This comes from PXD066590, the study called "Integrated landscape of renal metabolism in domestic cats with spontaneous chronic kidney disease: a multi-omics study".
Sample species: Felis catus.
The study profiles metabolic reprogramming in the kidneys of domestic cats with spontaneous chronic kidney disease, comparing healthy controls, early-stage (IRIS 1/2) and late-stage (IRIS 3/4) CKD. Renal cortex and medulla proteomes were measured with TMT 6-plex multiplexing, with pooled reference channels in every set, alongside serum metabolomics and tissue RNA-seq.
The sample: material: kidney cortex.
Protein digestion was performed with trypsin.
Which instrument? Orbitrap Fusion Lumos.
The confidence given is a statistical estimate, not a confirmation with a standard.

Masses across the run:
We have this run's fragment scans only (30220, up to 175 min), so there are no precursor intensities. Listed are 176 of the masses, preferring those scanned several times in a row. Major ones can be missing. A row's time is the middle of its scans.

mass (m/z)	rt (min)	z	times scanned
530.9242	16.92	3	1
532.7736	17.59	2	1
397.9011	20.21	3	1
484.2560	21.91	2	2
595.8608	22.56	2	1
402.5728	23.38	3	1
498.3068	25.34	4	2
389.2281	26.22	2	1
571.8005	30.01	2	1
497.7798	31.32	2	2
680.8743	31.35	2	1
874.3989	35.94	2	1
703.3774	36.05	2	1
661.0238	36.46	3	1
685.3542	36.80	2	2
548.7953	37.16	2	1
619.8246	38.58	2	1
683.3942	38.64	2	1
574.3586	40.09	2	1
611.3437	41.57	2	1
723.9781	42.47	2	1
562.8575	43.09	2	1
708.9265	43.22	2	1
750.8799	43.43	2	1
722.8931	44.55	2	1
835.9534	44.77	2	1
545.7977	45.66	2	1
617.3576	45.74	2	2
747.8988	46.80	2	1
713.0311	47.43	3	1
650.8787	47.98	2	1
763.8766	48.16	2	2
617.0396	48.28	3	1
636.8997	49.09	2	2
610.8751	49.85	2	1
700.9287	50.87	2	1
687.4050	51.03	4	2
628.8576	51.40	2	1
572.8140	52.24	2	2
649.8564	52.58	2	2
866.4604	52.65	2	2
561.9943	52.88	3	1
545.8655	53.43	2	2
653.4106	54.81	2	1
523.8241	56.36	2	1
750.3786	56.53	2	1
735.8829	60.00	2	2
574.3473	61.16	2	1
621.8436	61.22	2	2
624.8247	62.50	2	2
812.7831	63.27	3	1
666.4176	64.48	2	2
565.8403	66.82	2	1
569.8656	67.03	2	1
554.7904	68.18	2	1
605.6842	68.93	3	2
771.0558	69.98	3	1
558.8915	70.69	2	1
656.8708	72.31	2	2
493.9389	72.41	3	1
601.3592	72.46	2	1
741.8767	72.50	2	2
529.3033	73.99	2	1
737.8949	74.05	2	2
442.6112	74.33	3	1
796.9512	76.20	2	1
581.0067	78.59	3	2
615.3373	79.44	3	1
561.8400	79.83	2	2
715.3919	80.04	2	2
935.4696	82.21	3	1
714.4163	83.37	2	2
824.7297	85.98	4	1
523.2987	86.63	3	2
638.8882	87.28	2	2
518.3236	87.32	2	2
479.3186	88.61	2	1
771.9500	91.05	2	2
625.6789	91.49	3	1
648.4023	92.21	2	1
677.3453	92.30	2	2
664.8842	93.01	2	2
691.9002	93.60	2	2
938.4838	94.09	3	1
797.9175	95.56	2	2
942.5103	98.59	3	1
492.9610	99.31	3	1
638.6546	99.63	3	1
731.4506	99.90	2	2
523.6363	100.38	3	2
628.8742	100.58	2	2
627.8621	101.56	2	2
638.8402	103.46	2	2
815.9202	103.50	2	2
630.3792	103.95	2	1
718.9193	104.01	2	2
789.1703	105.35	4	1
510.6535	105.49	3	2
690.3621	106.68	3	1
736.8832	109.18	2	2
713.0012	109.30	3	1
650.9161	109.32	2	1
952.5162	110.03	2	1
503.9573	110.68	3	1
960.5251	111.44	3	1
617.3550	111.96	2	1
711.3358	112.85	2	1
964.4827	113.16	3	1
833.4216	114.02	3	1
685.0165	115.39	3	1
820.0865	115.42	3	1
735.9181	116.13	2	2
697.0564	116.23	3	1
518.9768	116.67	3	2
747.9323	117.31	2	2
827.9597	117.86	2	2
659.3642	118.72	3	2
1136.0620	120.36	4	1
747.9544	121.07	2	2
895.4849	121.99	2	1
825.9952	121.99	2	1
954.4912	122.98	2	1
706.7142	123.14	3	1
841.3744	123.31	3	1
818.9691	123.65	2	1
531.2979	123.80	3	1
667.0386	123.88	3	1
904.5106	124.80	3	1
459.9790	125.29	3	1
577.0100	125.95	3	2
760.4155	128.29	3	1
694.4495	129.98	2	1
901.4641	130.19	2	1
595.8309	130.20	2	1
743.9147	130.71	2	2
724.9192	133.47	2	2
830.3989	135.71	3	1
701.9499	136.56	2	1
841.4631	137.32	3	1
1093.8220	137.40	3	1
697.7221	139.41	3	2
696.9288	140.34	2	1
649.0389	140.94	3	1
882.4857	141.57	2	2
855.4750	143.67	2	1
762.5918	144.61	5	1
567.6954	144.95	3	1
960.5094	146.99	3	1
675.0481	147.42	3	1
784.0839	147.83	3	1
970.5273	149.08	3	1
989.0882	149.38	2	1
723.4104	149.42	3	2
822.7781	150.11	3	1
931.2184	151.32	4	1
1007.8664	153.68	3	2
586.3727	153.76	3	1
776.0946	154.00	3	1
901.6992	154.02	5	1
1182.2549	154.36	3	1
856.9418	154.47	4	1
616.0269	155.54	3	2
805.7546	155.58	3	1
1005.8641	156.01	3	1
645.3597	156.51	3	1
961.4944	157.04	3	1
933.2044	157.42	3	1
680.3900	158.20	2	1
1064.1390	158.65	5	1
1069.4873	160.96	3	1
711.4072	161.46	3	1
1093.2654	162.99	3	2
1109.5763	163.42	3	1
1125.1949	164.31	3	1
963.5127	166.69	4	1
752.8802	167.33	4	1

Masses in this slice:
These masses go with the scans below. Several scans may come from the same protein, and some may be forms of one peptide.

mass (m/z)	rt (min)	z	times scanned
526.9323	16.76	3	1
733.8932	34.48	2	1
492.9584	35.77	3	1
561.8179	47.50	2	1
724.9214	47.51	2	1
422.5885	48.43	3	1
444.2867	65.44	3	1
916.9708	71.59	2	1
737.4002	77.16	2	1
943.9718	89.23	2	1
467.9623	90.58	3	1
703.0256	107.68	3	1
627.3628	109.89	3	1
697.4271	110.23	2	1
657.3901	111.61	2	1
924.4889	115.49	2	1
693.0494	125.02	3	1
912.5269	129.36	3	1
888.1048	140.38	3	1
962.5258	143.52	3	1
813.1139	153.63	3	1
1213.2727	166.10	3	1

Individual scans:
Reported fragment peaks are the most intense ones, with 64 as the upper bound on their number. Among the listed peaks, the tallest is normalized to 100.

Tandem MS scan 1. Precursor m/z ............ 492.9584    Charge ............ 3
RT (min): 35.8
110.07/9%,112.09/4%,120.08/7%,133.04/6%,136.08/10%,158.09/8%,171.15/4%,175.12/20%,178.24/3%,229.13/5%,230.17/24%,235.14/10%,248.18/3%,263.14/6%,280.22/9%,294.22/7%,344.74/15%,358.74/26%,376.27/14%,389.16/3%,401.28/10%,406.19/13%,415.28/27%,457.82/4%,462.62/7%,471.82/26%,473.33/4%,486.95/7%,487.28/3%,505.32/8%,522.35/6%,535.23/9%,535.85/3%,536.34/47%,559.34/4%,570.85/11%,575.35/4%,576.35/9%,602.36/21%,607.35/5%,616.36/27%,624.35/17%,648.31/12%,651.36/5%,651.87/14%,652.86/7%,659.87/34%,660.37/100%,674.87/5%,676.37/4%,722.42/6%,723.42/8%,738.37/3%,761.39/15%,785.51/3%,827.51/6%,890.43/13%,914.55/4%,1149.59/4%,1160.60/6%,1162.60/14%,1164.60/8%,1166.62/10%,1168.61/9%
Match: (tmt)-K(tmt)ELIEC(cam)AR (0.99)
Fragment ions: 175.12 [y1], 406.19 [y3], 535.23 [y4], 648.31 [y5], 761.39 [y6], 890.43 [y7], 294.22 [b1²⁺], 358.74 [b2²⁺], 415.28 [b3²⁺], 471.82 [b4²⁺], 536.34 [b5²⁺], 616.36 [b6²⁺], 158.09 [y1-NH3], 229.13 [y2-NH3], 389.16 [y3-NH3], 607.35 [b6-H2O²⁺], 486.95 [precursor-H2O³⁺], 487.28 [precursor-NH3³⁺], 112.09 [imm(R-NH3)], 133.04 [imm(C(cam))], 230.17 [whole tag]

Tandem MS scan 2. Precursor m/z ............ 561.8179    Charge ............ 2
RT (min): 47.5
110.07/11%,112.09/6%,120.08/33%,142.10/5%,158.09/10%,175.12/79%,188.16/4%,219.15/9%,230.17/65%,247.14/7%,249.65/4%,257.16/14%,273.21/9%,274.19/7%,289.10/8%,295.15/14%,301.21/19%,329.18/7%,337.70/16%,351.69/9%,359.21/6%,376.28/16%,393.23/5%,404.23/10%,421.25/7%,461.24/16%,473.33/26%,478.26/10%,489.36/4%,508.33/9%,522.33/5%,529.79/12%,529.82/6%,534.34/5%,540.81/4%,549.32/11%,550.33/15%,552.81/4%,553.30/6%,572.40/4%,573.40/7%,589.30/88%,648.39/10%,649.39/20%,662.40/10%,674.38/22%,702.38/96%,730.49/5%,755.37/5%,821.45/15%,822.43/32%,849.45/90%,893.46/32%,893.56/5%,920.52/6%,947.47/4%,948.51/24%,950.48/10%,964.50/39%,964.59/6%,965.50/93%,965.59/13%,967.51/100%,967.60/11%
Match: (tmt)-AC(cam)QIFVR (0.99)
Fragment ions: 175.12 [y1], 274.19 [y2], 421.25 [y3], 534.34 [y4], 662.40 [y5], 822.43 [y6], 301.21 [b1], 461.24 [b2], 589.30 [b3], 702.38 [b4], 849.45 [b5], 948.51 [b6], 158.09 [y1-NH3], 257.16 [y2-NH3], 404.23 [y3-NH3], 273.21 [a1], 674.38 [a4], 821.45 [a5], 920.52 [a6], 552.81 [precursor-H2O²⁺], 553.30 [precursor-NH3²⁺], 219.15 [internal FV-CO], 247.14 [internal FV], 289.10 [internal C(cam)Q], 112.09 [imm(R-NH3)], 120.08 [imm(F)], 230.17 [whole tag]

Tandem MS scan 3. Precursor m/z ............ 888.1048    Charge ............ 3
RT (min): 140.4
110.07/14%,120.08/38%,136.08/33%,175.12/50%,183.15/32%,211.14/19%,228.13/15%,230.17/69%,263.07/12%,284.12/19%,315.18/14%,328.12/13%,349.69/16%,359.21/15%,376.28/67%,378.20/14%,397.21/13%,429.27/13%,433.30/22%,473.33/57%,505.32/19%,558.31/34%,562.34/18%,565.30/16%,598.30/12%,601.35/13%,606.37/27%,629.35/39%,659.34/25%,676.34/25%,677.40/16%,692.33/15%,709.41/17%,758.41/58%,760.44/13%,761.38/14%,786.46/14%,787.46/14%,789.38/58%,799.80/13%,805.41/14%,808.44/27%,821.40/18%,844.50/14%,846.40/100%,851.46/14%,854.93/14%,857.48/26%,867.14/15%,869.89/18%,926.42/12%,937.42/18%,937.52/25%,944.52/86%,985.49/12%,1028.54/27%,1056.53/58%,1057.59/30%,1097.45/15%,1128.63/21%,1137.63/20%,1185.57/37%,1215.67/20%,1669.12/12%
Match: (tmt)-AQEAC(cam)GPLEM(ox)DSALSVVQNLER (0.99)
Fragment ions: 175.12 [y1], 659.34 [y5], 758.41 [y6], 857.48 [y7], 944.52 [y8], 1057.59 [y9], 1128.63 [y10], 1215.67 [y11], 429.27 [b2], 558.31 [b3], 629.35 [b4], 789.38 [b5], 846.40 [b6], 1056.53 [b8], 1185.57 [b9], 926.42 [b7-NH3], 601.35 [a4], 761.38 [a5], 1028.54 [a8], 183.15 [internal PL-CO], 211.14 [internal PL], 228.13 [internal VQ], 263.07 [internal M(ox)D], 397.21 [internal GPLE], 230.17 [whole tag]

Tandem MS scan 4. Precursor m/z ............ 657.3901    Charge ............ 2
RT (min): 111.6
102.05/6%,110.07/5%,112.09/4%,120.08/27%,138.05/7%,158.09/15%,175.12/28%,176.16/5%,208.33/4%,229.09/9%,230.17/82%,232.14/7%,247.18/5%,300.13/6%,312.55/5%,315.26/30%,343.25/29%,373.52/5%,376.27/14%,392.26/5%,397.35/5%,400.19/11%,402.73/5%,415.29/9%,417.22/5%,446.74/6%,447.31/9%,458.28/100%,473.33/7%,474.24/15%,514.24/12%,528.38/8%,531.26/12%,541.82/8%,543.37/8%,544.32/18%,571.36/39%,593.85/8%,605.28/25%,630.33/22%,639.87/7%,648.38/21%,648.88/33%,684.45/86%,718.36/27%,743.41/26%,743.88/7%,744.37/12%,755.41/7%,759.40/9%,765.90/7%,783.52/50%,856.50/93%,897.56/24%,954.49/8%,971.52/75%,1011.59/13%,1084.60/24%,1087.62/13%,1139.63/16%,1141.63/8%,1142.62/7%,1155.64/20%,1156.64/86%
Match: (tmt)-IDILVNNAGR (0.99)
Fragment ions: 175.12 [y1], 232.14 [y2], 417.22 [y4], 531.26 [y5], 630.33 [y6], 743.41 [y7], 856.50 [y8], 971.52 [y9], 343.25 [b1], 458.28 [b2], 571.36 [b3], 684.45 [b4], 783.52 [b5], 897.56 [b6], 1011.59 [b7], 158.09 [y1-NH3], 400.19 [y4-NH3], 514.24 [y5-NH3], 954.49 [y9-NH3], 315.26 [a1], 543.37 [a3], 648.38 [precursor-H2O²⁺], 648.88 [precursor-NH3²⁺], 229.09 [internal NN], 300.13 [internal NNA], 112.09 [imm(R-NH3)], 230.17 [whole tag]

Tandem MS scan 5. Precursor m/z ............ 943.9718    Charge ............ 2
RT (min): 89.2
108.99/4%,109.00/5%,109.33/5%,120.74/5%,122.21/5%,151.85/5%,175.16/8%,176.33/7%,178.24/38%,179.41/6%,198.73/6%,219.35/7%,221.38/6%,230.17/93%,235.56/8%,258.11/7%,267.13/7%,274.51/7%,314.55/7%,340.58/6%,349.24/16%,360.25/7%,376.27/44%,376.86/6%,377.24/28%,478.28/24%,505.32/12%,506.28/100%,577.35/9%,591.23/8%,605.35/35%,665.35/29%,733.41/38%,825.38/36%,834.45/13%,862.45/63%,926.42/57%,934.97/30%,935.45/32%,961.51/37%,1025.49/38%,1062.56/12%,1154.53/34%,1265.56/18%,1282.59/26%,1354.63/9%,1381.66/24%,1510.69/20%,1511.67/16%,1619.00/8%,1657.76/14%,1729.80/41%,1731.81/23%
Match: (tmt)-FEVQEVTC(cam)C(cam)EK(tmt) (0.99)
Fragment ions: 376.27 [y1], 505.32 [y2], 665.35 [y3], 825.38 [y4], 926.42 [y5], 1025.49 [y6], 1154.53 [y7], 1282.59 [y8], 1381.66 [y9], 1510.69 [y10], 377.24 [b1], 506.28 [b2], 605.35 [b3], 733.41 [b4], 862.45 [b5], 961.51 [b6], 1062.56 [b7], 1511.67 [b10], 1265.56 [y8-NH3], 349.24 [a1], 478.28 [a2], 577.35 [a3], 834.45 [a5], 934.97 [precursor-H2O²⁺], 935.45 [precursor-NH3²⁺], 258.11 [internal QE], 230.17 [whole tag]

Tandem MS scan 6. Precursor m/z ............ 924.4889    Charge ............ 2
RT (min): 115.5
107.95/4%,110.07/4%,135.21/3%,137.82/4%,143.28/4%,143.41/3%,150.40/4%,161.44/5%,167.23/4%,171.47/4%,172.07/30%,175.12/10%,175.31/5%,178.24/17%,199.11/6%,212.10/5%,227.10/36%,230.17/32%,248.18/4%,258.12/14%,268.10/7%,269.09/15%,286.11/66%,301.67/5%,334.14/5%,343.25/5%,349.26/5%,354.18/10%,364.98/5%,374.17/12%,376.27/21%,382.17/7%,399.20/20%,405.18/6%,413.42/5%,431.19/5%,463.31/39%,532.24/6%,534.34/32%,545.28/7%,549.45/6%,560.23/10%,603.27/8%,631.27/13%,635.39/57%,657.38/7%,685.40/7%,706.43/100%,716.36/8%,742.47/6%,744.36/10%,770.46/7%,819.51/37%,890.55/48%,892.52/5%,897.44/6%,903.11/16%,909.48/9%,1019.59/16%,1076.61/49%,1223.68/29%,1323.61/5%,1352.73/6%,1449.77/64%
Match: NGNLPEFGEAIATASK(tmt) (0.99)
Fragment ions: 376.27 [y1], 463.31 [y2], 534.34 [y3], 635.39 [y4], 706.43 [y5], 819.51 [y6], 890.55 [y7], 1019.59 [y8], 1076.61 [y9], 1223.68 [y10], 1352.73 [y11], 1449.77 [y12], 172.07 [b2], 286.11 [b3], 399.20 [b4], 268.10 [b3-H2O], 269.09 [b3-NH3], 382.17 [b4-NH3], 258.12 [a3], 199.11 [internal PE-CO], 227.10 [internal PE], 334.14 [internal EFG], 374.17 [internal PEF], 405.18 [internal FGEA], 431.19 [internal PEFG], 560.23 [internal PEFGE], 631.27 [internal PEFGEA], 230.17 [whole tag]

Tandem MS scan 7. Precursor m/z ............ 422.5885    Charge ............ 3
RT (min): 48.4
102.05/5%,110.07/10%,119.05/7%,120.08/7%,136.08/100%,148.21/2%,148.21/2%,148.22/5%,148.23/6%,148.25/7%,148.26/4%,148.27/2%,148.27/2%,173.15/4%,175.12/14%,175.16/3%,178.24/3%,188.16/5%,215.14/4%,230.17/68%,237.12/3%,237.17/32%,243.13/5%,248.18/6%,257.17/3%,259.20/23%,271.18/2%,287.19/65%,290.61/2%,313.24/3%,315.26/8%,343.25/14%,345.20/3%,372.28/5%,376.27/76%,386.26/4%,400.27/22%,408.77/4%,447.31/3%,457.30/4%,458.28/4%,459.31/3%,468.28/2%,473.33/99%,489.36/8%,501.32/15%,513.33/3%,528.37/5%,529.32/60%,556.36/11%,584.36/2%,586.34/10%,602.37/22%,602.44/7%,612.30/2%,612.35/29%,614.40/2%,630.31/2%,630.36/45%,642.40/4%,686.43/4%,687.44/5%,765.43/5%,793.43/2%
Match: (tmt)-LGETYPK(tmt) (0.95)
Fragment ions: 376.27 [y1], 473.33 [y2], 237.17 [y2²⁺], 343.25 [b1], 400.27 [b2], 529.32 [b3], 630.36 [b4], 793.43 [b5], 612.35 [b4-H2O], 315.26 [a1], 372.28 [a2], 501.32 [a3], 602.37 [a4], 765.43 [a5], 102.05 [imm(E)], 136.08 [imm(Y)], 230.17 [whole tag]

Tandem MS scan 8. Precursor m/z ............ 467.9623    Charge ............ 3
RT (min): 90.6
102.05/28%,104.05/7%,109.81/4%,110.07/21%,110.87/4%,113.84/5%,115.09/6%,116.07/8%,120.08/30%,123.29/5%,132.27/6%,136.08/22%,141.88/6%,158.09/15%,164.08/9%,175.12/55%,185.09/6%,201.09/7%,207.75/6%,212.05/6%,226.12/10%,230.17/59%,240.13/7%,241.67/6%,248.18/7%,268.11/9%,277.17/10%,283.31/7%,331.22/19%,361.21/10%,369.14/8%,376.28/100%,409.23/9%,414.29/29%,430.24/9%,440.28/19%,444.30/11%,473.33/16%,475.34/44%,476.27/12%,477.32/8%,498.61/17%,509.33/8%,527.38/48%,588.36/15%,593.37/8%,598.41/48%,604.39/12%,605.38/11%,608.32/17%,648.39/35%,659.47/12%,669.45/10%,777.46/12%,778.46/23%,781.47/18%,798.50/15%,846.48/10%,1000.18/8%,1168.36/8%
Match: (tmt)-ALLAAEEVK(tmt) (0.99)
Fragment ions: 376.28 [y1], 475.34 [y2], 604.39 [y3], 414.29 [b2], 527.38 [b3], 598.41 [b4], 669.45 [b5], 798.50 [b6], 102.05 [imm(E)], 230.17 [whole tag]

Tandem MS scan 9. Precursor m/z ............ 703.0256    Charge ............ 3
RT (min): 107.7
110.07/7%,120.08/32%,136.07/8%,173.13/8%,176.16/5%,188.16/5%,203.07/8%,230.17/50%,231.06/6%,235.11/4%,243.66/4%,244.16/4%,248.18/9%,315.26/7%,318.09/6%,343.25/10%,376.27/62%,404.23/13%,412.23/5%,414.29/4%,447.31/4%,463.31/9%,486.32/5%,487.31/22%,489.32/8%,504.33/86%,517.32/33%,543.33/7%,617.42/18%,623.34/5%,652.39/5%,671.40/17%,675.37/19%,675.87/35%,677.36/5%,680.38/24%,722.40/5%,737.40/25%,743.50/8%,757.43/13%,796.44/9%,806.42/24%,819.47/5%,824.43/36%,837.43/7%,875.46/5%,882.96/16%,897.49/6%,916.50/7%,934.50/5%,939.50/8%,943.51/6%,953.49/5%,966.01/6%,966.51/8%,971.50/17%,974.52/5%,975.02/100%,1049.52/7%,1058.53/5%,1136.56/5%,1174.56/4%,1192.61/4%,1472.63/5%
Match: (tmt)-SSIYGSFSDDDSIQK(tmt) (0.99)
Fragment ions: 376.27 [y1], 504.33 [y2], 617.42 [y3], 819.47 [y5], 934.50 [y6], 1049.52 [y7], 1136.56 [y8], 404.23 [b2], 517.32 [b3], 680.38 [b4], 737.40 [b5], 824.43 [b6], 971.50 [b7], 1058.53 [b8], 486.32 [y2-H2O], 487.31 [y2-NH3], 244.16 [y2-NH3²⁺], 916.50 [y6-H2O], 806.42 [b6-H2O], 953.49 [b7-H2O], 1472.63 [b12-H2O], 489.32 [a3], 652.39 [a4], 796.44 [a6], 943.51 [a7], 203.07 [internal SD], 231.06 [internal DD], 235.11 [internal SF], 318.09 [internal SDD], 120.08 [imm(F)], 136.07 [imm(Y)], 230.17 [whole tag]

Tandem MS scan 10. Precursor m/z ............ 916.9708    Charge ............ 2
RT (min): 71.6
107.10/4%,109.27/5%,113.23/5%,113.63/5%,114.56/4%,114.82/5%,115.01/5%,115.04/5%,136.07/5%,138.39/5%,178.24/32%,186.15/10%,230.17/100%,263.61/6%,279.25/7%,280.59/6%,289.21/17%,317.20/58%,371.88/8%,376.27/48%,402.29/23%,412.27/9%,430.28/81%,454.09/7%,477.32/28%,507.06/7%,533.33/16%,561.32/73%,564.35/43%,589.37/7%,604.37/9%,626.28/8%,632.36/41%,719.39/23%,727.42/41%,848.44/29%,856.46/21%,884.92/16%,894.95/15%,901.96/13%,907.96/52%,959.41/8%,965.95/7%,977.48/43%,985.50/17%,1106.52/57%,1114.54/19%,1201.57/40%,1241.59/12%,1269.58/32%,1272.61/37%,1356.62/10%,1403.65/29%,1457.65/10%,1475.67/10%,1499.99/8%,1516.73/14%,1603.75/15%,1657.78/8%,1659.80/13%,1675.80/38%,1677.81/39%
Match: (tmt)-SLMASEEEYSTK(tmt) (0.99)
Fragment ions: 376.27 [y1], 477.32 [y2], 564.35 [y3], 727.42 [y4], 856.46 [y5], 985.50 [y6], 1114.54 [y7], 1201.57 [y8], 1272.61 [y9], 1403.65 [y10], 1516.73 [y11], 317.20 [b1], 430.28 [b2], 561.32 [b3], 632.36 [b4], 719.39 [b5], 848.44 [b6], 977.48 [b7], 1106.52 [b8], 1269.58 [b9], 1356.62 [b10], 1457.65 [b11], 412.27 [b2-H2O], 289.21 [a1], 402.29 [a2], 533.33 [a3], 604.37 [a4], 1241.59 [a9], 907.96 [precursor-H2O²⁺], 136.07 [imm(Y)], 230.17 [whole tag]

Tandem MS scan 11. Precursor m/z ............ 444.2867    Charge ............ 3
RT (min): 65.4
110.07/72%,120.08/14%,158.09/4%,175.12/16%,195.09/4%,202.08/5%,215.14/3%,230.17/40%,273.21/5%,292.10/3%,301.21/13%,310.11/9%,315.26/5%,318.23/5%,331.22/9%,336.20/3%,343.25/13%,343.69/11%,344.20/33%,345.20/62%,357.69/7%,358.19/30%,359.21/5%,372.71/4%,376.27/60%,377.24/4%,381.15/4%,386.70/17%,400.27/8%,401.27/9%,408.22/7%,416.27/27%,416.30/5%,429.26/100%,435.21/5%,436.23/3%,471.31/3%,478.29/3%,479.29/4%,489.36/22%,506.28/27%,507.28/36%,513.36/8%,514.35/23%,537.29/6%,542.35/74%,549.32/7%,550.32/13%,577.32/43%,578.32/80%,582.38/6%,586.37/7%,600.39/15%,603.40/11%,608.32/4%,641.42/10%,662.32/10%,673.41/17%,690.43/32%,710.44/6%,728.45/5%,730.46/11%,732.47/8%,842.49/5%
Match: (tmt)-AQIVSNLK(tmt) (0.99)
Fragment ions: 376.27 [y1], 489.36 [y2], 603.40 [y3], 690.43 [y4], 301.21 [b1], 429.26 [b2], 542.35 [b3], 641.42 [b4], 728.45 [b5], 842.49 [b6], 586.37 [y3-NH3], 673.41 [y4-NH3], 710.44 [b5-H2O], 273.21 [a1], 401.27 [a2], 514.35 [a3], 230.17 [whole tag]

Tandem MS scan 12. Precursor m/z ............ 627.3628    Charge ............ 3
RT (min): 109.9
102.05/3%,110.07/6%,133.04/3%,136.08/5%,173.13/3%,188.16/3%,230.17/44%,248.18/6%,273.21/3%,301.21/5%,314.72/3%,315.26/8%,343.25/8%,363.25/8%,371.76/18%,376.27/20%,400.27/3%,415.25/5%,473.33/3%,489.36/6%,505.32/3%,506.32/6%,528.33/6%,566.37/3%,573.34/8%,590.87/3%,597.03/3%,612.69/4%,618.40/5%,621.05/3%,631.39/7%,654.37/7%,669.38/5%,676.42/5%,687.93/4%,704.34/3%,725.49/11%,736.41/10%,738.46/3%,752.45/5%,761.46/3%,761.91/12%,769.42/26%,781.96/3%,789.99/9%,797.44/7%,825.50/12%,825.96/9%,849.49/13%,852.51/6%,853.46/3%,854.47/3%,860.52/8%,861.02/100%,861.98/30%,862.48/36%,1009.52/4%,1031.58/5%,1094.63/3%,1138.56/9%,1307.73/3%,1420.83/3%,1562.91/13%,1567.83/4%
Match: (tmt)-ITEYLC(cam)EPLRK(tmt) (0.95)
Fragment ions: 376.27 [y1], 371.76 [y4²⁺], 1031.58 [y6], 1307.73 [y8], 654.37 [y8²⁺], 769.42 [y10²⁺], 343.25 [b1], 573.34 [b3], 736.41 [b4], 849.49 [b5], 1009.52 [b6], 1138.56 [b7], 314.72 [y3-NH3²⁺], 725.49 [y4-NH3], 363.25 [y4-NH3²⁺], 315.26 [a1], 102.05 [imm(E)], 133.04 [imm(C(cam))], 136.08 [imm(Y)], 230.17 [whole tag]

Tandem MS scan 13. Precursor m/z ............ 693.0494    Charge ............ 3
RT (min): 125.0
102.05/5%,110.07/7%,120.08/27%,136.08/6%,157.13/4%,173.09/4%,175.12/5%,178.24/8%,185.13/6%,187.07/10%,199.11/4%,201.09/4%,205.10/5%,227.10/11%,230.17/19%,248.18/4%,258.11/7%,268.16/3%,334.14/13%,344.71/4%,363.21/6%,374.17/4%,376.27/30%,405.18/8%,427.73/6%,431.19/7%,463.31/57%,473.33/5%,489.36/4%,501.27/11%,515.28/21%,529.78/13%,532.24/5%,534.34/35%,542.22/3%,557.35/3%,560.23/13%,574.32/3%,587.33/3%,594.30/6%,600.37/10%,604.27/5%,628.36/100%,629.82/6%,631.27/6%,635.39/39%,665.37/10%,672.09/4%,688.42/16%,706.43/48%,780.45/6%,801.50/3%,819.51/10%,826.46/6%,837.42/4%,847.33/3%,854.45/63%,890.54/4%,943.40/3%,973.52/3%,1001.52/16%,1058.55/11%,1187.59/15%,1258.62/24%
Against scan 6, the neutral mass is about 229.16 Da heavier. The peaks in common include scan 6's y1, y2, y3, y4, y5, y6 and y7. Moved by the same mass: that scan's b3 to 515.28, b4 to 628.36.
Match: (tmt)-NGNLPEFGEAIATASK(tmt) (0.99)
Fragment ions: 376.27 [y1], 463.31 [y2], 534.34 [y3], 635.39 [y4], 706.43 [y5], 819.51 [y6], 890.54 [y7], 515.28 [b3], 628.36 [b4], 854.45 [b6], 1001.52 [b7], 1058.55 [b8], 1187.59 [b9], 1258.62 [b10], 688.42 [y5-H2O], 344.71 [y5-H2O²⁺], 801.50 [y6-H2O], 837.42 [b6-NH3], 600.37 [a4], 826.46 [a6], 973.52 [a7], 157.13 [internal AI-CO], 173.09 [internal AT], 185.13 [internal AI], 187.07 [internal GE], 199.11 [internal PE-CO], 201.09 [internal EA], 205.10 [internal FG], 227.10 [internal PE], 258.11 [internal GEA], 334.14 [internal EFG], 374.17 [internal PEF], 405.18 [internal FGEA], 431.19 [internal PEFG], 560.23 [internal PEFGE], 631.27 [internal PEFGEA], 102.05 [imm(E)], 120.08 [imm(F)], 230.17 [whole tag]

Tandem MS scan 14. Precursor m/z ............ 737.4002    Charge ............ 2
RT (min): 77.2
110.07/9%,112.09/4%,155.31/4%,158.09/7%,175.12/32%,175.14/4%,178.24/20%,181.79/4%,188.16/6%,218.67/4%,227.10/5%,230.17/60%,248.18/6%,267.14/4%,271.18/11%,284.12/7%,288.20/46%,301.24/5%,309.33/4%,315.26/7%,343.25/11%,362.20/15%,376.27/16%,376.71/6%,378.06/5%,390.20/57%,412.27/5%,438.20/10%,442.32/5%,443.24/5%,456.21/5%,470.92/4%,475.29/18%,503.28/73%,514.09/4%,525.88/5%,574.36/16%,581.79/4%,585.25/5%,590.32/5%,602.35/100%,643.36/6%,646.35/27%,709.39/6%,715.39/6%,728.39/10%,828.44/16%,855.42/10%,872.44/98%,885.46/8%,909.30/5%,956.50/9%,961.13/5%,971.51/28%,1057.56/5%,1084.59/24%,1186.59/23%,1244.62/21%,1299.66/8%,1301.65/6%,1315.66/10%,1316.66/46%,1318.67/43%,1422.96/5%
Match: (tmt)-C(cam)LVPEGATELR (0.99)
Fragment ions: 175.12 [y1], 288.20 [y2], 646.35 [y6], 872.44 [y8], 971.51 [y9], 1084.59 [y10], 390.20 [b1], 503.28 [b2], 602.35 [b3], 828.44 [b5], 885.46 [b6], 956.50 [b7], 1057.56 [b8], 1186.59 [b9], 158.09 [y1-NH3], 271.18 [y2-NH3], 855.42 [y8-NH3], 362.20 [a1], 475.29 [a2], 574.36 [a3], 728.39 [precursor-H2O²⁺], 227.10 [internal PE], 284.12 [internal PEG], 456.21 [internal PEGAT], 585.25 [internal PEGATE], 112.09 [imm(R-NH3)], 230.17 [whole tag]

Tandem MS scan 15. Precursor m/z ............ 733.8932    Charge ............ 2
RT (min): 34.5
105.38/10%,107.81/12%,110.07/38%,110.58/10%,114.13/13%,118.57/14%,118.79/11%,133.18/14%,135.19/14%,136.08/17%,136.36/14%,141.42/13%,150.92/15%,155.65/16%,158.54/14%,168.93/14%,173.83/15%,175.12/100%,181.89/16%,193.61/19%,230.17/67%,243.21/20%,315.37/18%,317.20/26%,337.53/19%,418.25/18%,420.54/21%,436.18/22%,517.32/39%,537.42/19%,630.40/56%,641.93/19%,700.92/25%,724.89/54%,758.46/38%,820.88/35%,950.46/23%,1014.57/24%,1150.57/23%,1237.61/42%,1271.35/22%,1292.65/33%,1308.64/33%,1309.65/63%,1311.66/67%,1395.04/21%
Match: (tmt)-STVLQQQYN(deam)R (0.98)
Fragment ions: 175.12 [y1], 950.46 [y7], 1150.57 [y9], 317.20 [b1], 418.25 [b2], 517.32 [b3], 630.40 [b4], 758.46 [b5], 1014.57 [b7], 1292.65 [b9], 436.18 [y3-NH3], 724.89 [precursor-H2O²⁺], 136.08 [imm(Y)], 230.17 [whole tag]

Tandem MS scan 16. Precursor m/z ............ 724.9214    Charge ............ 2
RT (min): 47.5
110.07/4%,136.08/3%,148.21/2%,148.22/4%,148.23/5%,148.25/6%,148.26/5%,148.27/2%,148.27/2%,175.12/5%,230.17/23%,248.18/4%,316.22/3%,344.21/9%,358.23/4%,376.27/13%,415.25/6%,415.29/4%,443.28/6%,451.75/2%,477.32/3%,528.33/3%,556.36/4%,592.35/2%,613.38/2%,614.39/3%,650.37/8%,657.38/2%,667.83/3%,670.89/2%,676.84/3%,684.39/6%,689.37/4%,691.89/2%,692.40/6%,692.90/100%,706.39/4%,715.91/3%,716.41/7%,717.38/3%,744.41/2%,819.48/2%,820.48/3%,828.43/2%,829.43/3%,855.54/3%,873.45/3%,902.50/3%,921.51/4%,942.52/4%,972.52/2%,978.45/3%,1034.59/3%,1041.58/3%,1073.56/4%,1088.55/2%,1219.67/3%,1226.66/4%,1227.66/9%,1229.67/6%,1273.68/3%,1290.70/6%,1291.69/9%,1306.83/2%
Match: (tmt)-NALSEEVTK(tmt) (0.99)
Fragment ions: 376.27 [y1], 477.32 [y2], 921.51 [y6], 1034.59 [y7], 344.21 [b1], 415.25 [b2], 528.33 [b3], 744.41 [b5], 873.45 [b6], 972.52 [b7], 1073.56 [b8], 316.22 [a1], 715.91 [precursor-H2O²⁺], 716.41 [precursor-NH3²⁺], 230.17 [whole tag]

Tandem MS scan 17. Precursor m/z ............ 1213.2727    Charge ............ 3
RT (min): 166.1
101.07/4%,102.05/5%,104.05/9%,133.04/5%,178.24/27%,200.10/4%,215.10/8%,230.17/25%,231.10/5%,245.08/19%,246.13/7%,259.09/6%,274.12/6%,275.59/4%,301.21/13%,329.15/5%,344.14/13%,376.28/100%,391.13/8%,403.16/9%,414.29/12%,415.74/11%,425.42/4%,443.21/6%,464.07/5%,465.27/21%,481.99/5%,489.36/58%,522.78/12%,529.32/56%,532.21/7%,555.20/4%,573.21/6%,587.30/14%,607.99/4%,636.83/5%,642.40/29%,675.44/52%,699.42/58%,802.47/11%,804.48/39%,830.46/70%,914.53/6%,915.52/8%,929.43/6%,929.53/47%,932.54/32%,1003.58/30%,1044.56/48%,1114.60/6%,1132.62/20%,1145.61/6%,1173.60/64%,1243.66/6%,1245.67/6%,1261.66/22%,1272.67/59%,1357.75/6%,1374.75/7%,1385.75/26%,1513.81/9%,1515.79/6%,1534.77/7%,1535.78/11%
Match: (tmt)-ALDIGMVDEVLQSSGETEC(cam)LEEAQEWLK(tmt) (0.99)
Fragment ions: 376.28 [y1], 489.36 [y2], 675.44 [y3], 804.48 [y4], 932.54 [y5], 1003.58 [y6], 1132.62 [y7], 1261.66 [y8], 1374.75 [y9], 1534.77 [y10], 301.21 [b1], 414.29 [b2], 529.32 [b3], 642.40 [b4], 699.42 [b5], 830.46 [b6], 929.53 [b7], 1044.56 [b8], 1173.60 [b9], 1272.67 [b10], 1385.75 [b11], 1513.81 [b12], 914.53 [y5-H2O], 1243.66 [y8-H2O], 802.47 [a6], 1357.75 [a11], 200.10 [internal AQ], 215.10 [internal VD], 231.10 [internal ET], 245.08 [internal DE], 246.13 [internal C(cam)L-CO], 259.09 [internal EE], 274.12 [internal C(cam)L], 329.15 [internal EAQ], 344.14 [internal VDE], 391.13 [internal TEC(cam)], 403.16 [internal EC(cam)L], 443.21 [internal VDEV], 532.21 [internal EC(cam)LE], 101.07 [imm(Q)], 102.05 [imm(E)], 104.05 [imm(M)], 133.04 [imm(C(cam))], 230.17 [whole tag], 1535.78 [y10 isotope]

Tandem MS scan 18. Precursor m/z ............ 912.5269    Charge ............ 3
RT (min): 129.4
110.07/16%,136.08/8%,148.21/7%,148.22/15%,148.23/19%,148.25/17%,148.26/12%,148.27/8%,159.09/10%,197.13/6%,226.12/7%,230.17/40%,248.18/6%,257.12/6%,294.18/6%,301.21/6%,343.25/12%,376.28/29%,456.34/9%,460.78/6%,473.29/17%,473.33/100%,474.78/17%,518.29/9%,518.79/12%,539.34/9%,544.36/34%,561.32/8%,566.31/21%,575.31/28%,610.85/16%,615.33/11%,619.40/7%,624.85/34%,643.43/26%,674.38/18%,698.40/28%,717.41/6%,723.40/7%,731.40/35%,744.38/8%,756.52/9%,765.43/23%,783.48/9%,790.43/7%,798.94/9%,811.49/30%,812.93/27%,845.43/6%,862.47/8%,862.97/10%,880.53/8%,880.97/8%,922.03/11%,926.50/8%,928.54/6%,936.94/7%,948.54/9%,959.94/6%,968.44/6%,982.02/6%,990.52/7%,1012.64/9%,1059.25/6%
Match: (tmt)-ATAPQLHSNVVNYVQQIVAPK(tmt) (0.99)
Fragment ions: 376.28 [y1], 473.33 [y2], 544.36 [y3], 643.43 [y4], 756.52 [y5], 1012.64 [y7], 301.21 [b1], 473.29 [b3], 698.40 [b5], 811.49 [b6], 948.54 [b7], 474.78 [b7²⁺], 518.29 [b8²⁺], 575.31 [b9²⁺], 624.85 [b10²⁺], 674.38 [b11²⁺], 731.40 [b12²⁺], 812.93 [b13²⁺], 862.47 [b14²⁺], 926.50 [b15²⁺], 990.52 [b16²⁺], 566.31 [b9-H2O²⁺], 982.02 [b16-NH3²⁺], 226.12 [internal PQ], 257.12 [internal QQ], 110.07 [imm(H)], 136.08 [imm(Y)], 230.17 [whole tag], 862.97 [b14²⁺ isotope]

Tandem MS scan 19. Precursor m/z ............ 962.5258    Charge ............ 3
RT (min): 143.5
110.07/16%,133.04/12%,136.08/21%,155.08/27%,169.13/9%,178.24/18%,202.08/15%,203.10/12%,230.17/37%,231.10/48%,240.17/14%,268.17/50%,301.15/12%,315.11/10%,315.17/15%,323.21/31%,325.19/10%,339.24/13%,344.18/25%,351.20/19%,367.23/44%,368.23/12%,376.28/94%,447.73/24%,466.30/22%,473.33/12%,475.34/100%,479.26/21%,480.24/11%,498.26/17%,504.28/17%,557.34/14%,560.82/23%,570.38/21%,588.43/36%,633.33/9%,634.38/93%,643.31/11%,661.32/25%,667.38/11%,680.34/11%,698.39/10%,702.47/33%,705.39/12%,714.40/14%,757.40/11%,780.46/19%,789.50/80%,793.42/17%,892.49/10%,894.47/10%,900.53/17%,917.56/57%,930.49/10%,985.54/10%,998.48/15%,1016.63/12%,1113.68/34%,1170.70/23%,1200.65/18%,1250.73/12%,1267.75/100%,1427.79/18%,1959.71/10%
Match: TELATYPGIVVSNIC(cam)PGPVQSNIVK(tmt) (0.99)
Fragment ions: 376.28 [y1], 475.34 [y2], 588.43 [y3], 702.47 [y4], 789.50 [y5], 917.56 [y6], 1016.63 [y7], 1113.68 [y8], 557.34 [y8²⁺], 1170.70 [y9], 1267.75 [y10], 634.38 [y10²⁺], 1427.79 [y11], 714.40 [y11²⁺], 231.10 [b2], 344.18 [b3], 900.53 [y6-NH3], 1250.73 [y10-NH3], 705.39 [y11-H2O²⁺], 498.26 [b5-H2O], 661.32 [b6-H2O], 203.10 [a2], 155.08 [internal PG], 202.08 [internal SN], 268.17 [internal PGI], 301.15 [internal VSN], 315.11 [internal C(cam)PG], 315.17 [internal SNI], 325.19 [internal PVQ], 351.20 [internal PGPV], 367.23 [internal PGIV], 466.30 [internal PGIVV], 479.26 [internal PGPVQ], 133.04 [imm(C(cam))], 136.08 [imm(Y)], 230.17 [whole tag]

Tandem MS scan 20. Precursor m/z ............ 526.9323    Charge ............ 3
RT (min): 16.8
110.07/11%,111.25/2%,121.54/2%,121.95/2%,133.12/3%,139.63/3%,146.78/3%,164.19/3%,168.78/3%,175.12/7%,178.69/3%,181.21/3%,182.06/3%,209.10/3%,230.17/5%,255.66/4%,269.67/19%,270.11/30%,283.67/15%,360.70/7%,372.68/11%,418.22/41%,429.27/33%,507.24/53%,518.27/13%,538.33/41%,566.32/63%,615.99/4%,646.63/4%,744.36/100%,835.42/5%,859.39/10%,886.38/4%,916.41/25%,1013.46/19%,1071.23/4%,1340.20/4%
Match: (tmt)-AAGHPGDPESQQR (0.99)
Fragment ions: 175.12 [y1], 518.27 [y4], 744.36 [y6], 372.68 [y6²⁺], 859.39 [y7], 916.41 [y8], 1013.46 [y9], 507.24 [y9²⁺], 429.27 [b3], 566.32 [b4], 283.67 [b4²⁺], 360.70 [b6²⁺], 835.42 [b7], 418.22 [b7²⁺], 538.33 [a4], 270.11 [internal PGD], 110.07 [imm(H)], 230.17 [whole tag]

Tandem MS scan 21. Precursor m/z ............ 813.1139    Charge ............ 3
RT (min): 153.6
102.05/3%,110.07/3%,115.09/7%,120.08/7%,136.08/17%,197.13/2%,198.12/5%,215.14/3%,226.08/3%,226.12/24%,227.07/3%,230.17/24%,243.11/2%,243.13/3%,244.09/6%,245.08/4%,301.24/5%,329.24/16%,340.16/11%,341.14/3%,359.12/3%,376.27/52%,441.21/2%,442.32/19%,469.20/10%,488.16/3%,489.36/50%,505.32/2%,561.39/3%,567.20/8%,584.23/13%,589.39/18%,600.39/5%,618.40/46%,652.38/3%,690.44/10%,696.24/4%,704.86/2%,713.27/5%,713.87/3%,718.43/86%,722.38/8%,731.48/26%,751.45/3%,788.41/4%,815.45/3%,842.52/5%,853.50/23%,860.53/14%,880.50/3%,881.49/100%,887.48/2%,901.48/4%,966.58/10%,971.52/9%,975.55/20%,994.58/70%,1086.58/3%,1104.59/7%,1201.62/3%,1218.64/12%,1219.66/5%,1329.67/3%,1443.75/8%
Match: (tmt)-VLFEYLPQNEDELELK(tmt) (0.99)
Fragment ions: 376.27 [y1], 489.36 [y2], 618.40 [y3], 731.48 [y4], 860.53 [y5], 975.55 [y6], 1104.59 [y7], 1218.64 [y8], 1443.75 [y10], 722.38 [y10²⁺], 329.24 [b1], 442.32 [b2], 589.39 [b3], 718.43 [b4], 881.49 [b5], 994.58 [b6], 600.39 [y3-H2O], 842.52 [y5-H2O], 1086.58 [y7-H2O], 1201.62 [y8-NH3], 1329.67 [y9-NH3], 713.87 [y10-NH3²⁺], 301.24 [a1], 561.39 [a3], 690.44 [a4], 853.50 [a5], 966.58 [a6], 198.12 [internal PQ-CO], 215.14 [internal EL-CO], 226.08 [internal NE-H2O], 226.12 [internal PQ], 227.07 [internal ED-H2O], 243.11 [internal QN], 243.13 [internal EL], 244.09 [internal NE], 245.08 [internal ED], 340.16 [internal PQN], 359.12 [internal NED], 469.20 [internal PQNE], 488.16 [internal NEDE], 584.23 [internal PQNED], 713.27 [internal PQNEDE], 102.05 [imm(E)], 120.08 [imm(F)], 136.08 [imm(Y)], 230.17 [whole tag]

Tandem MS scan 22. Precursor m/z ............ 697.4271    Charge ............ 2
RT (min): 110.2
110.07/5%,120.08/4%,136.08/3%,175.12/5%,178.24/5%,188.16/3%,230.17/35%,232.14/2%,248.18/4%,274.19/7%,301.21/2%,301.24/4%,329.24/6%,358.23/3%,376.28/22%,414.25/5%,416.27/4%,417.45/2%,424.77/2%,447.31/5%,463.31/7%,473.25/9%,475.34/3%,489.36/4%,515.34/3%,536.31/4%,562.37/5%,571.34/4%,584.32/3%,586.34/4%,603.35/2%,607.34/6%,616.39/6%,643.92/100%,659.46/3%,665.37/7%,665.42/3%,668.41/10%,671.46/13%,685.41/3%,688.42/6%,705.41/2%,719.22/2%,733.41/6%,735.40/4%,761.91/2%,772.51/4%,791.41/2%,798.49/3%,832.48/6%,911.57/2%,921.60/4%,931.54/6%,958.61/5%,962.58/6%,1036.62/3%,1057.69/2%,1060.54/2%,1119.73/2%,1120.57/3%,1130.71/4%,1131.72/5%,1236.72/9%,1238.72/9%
Match: (tmt)-QDLFVVSK(tmt) (0.99)
Fragment ions: 376.28 [y1], 463.31 [y2], 562.37 [y3], 921.60 [y6], 1036.62 [y7], 358.23 [b1], 473.25 [b2], 586.34 [b3], 733.41 [b4], 832.48 [b5], 931.54 [b6], 705.41 [a4], 688.42 [precursor-H2O²⁺], 120.08 [imm(F)], 230.17 [whole tag]

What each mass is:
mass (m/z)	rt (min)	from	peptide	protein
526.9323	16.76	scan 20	(tmt)-AAGHPGDPESQQR	TLN1
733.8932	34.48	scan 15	(tmt)-STVLQQQYN(deam)R	TLN1
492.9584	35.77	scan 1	(tmt)-K(tmt)ELIEC(cam)AR	TLN1
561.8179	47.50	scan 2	(tmt)-AC(cam)QIFVR	HNRNPM
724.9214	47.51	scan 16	(tmt)-NALSEEVTK(tmt)	DHRS7
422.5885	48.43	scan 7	(tmt)-LGETYPK(tmt)	RNPEP
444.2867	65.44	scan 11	(tmt)-AQIVSNLK(tmt)	TLN1
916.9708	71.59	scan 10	(tmt)-SLMASEEEYSTK(tmt)	TPM2
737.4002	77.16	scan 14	(tmt)-C(cam)LVPEGATELR	RNPEP
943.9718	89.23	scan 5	(tmt)-FEVQEVTC(cam)C(cam)EK(tmt)	UPAR/Ly6 domain-containing protein (A0ABI7VXQ9)
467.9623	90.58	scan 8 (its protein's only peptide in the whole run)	(tmt)-ALLAAEEVK(tmt)	MIA3 (rests on one peptide)
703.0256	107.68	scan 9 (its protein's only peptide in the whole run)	(tmt)-SSIYGSFSDDDSIQK(tmt)	TOR1AIP1 (rests on one peptide)
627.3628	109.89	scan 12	(tmt)-ITEYLC(cam)EPLRK(tmt)	AP2B1
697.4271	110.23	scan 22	(tmt)-QDLFVVSK(tmt)	NADP-dependent oxidoreductase domain-containing protein (A0ABI7XRY6)
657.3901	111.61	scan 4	(tmt)-IDILVNNAGR	DHRS7
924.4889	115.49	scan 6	NGNLPEFGEAIATASK(tmt)	TLN1
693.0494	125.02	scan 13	(tmt)-NGNLPEFGEAIATASK(tmt)	TLN1
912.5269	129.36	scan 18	(tmt)-ATAPQLHSNVVNYVQQIVAPK(tmt)	RNPEP
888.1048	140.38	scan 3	(tmt)-AQEAC(cam)GPLEM(ox)DSALSVVQNLER	TLN1
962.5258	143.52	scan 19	TELATYPGIVVSNIC(cam)PGPVQSNIVK(tmt)	DHRS7
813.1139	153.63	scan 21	(tmt)-VLFEYLPQNEDELELK(tmt)	CD2AP
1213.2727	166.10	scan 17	(tmt)-ALDIGMVDEVLQSSGETEC(cam)LEEAQEWLK(tmt)	ECHDC1

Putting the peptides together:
- Scans 1, 3, 6, 11, 13, 15 and 20: 6 peptides of Talin 1 (TLN1, A0ABI7X3T2). These scans cover residues 429-438, 1041-1062, 1172-1184, 1299-1306, 1416-1431 and 1948-1955 of its 2541 residues.
- Scans 4, 16 and 19: 3 peptides of Dehydrogenase/reductase 7 (DHRS7, A0ABI7ZD10). These scans cover residues 132-141 and 219-252 of its 339 residues.
- Scans 7, 14 and 18: 3 peptides of Peptidase M1 leukotriene A4 hydrolase/aminopeptidase C-terminal domain-containing protein (RNPEP, A0ABI7YND1). These scans cover residues 69-79, 556-562 and 628-648 of its 650 residues.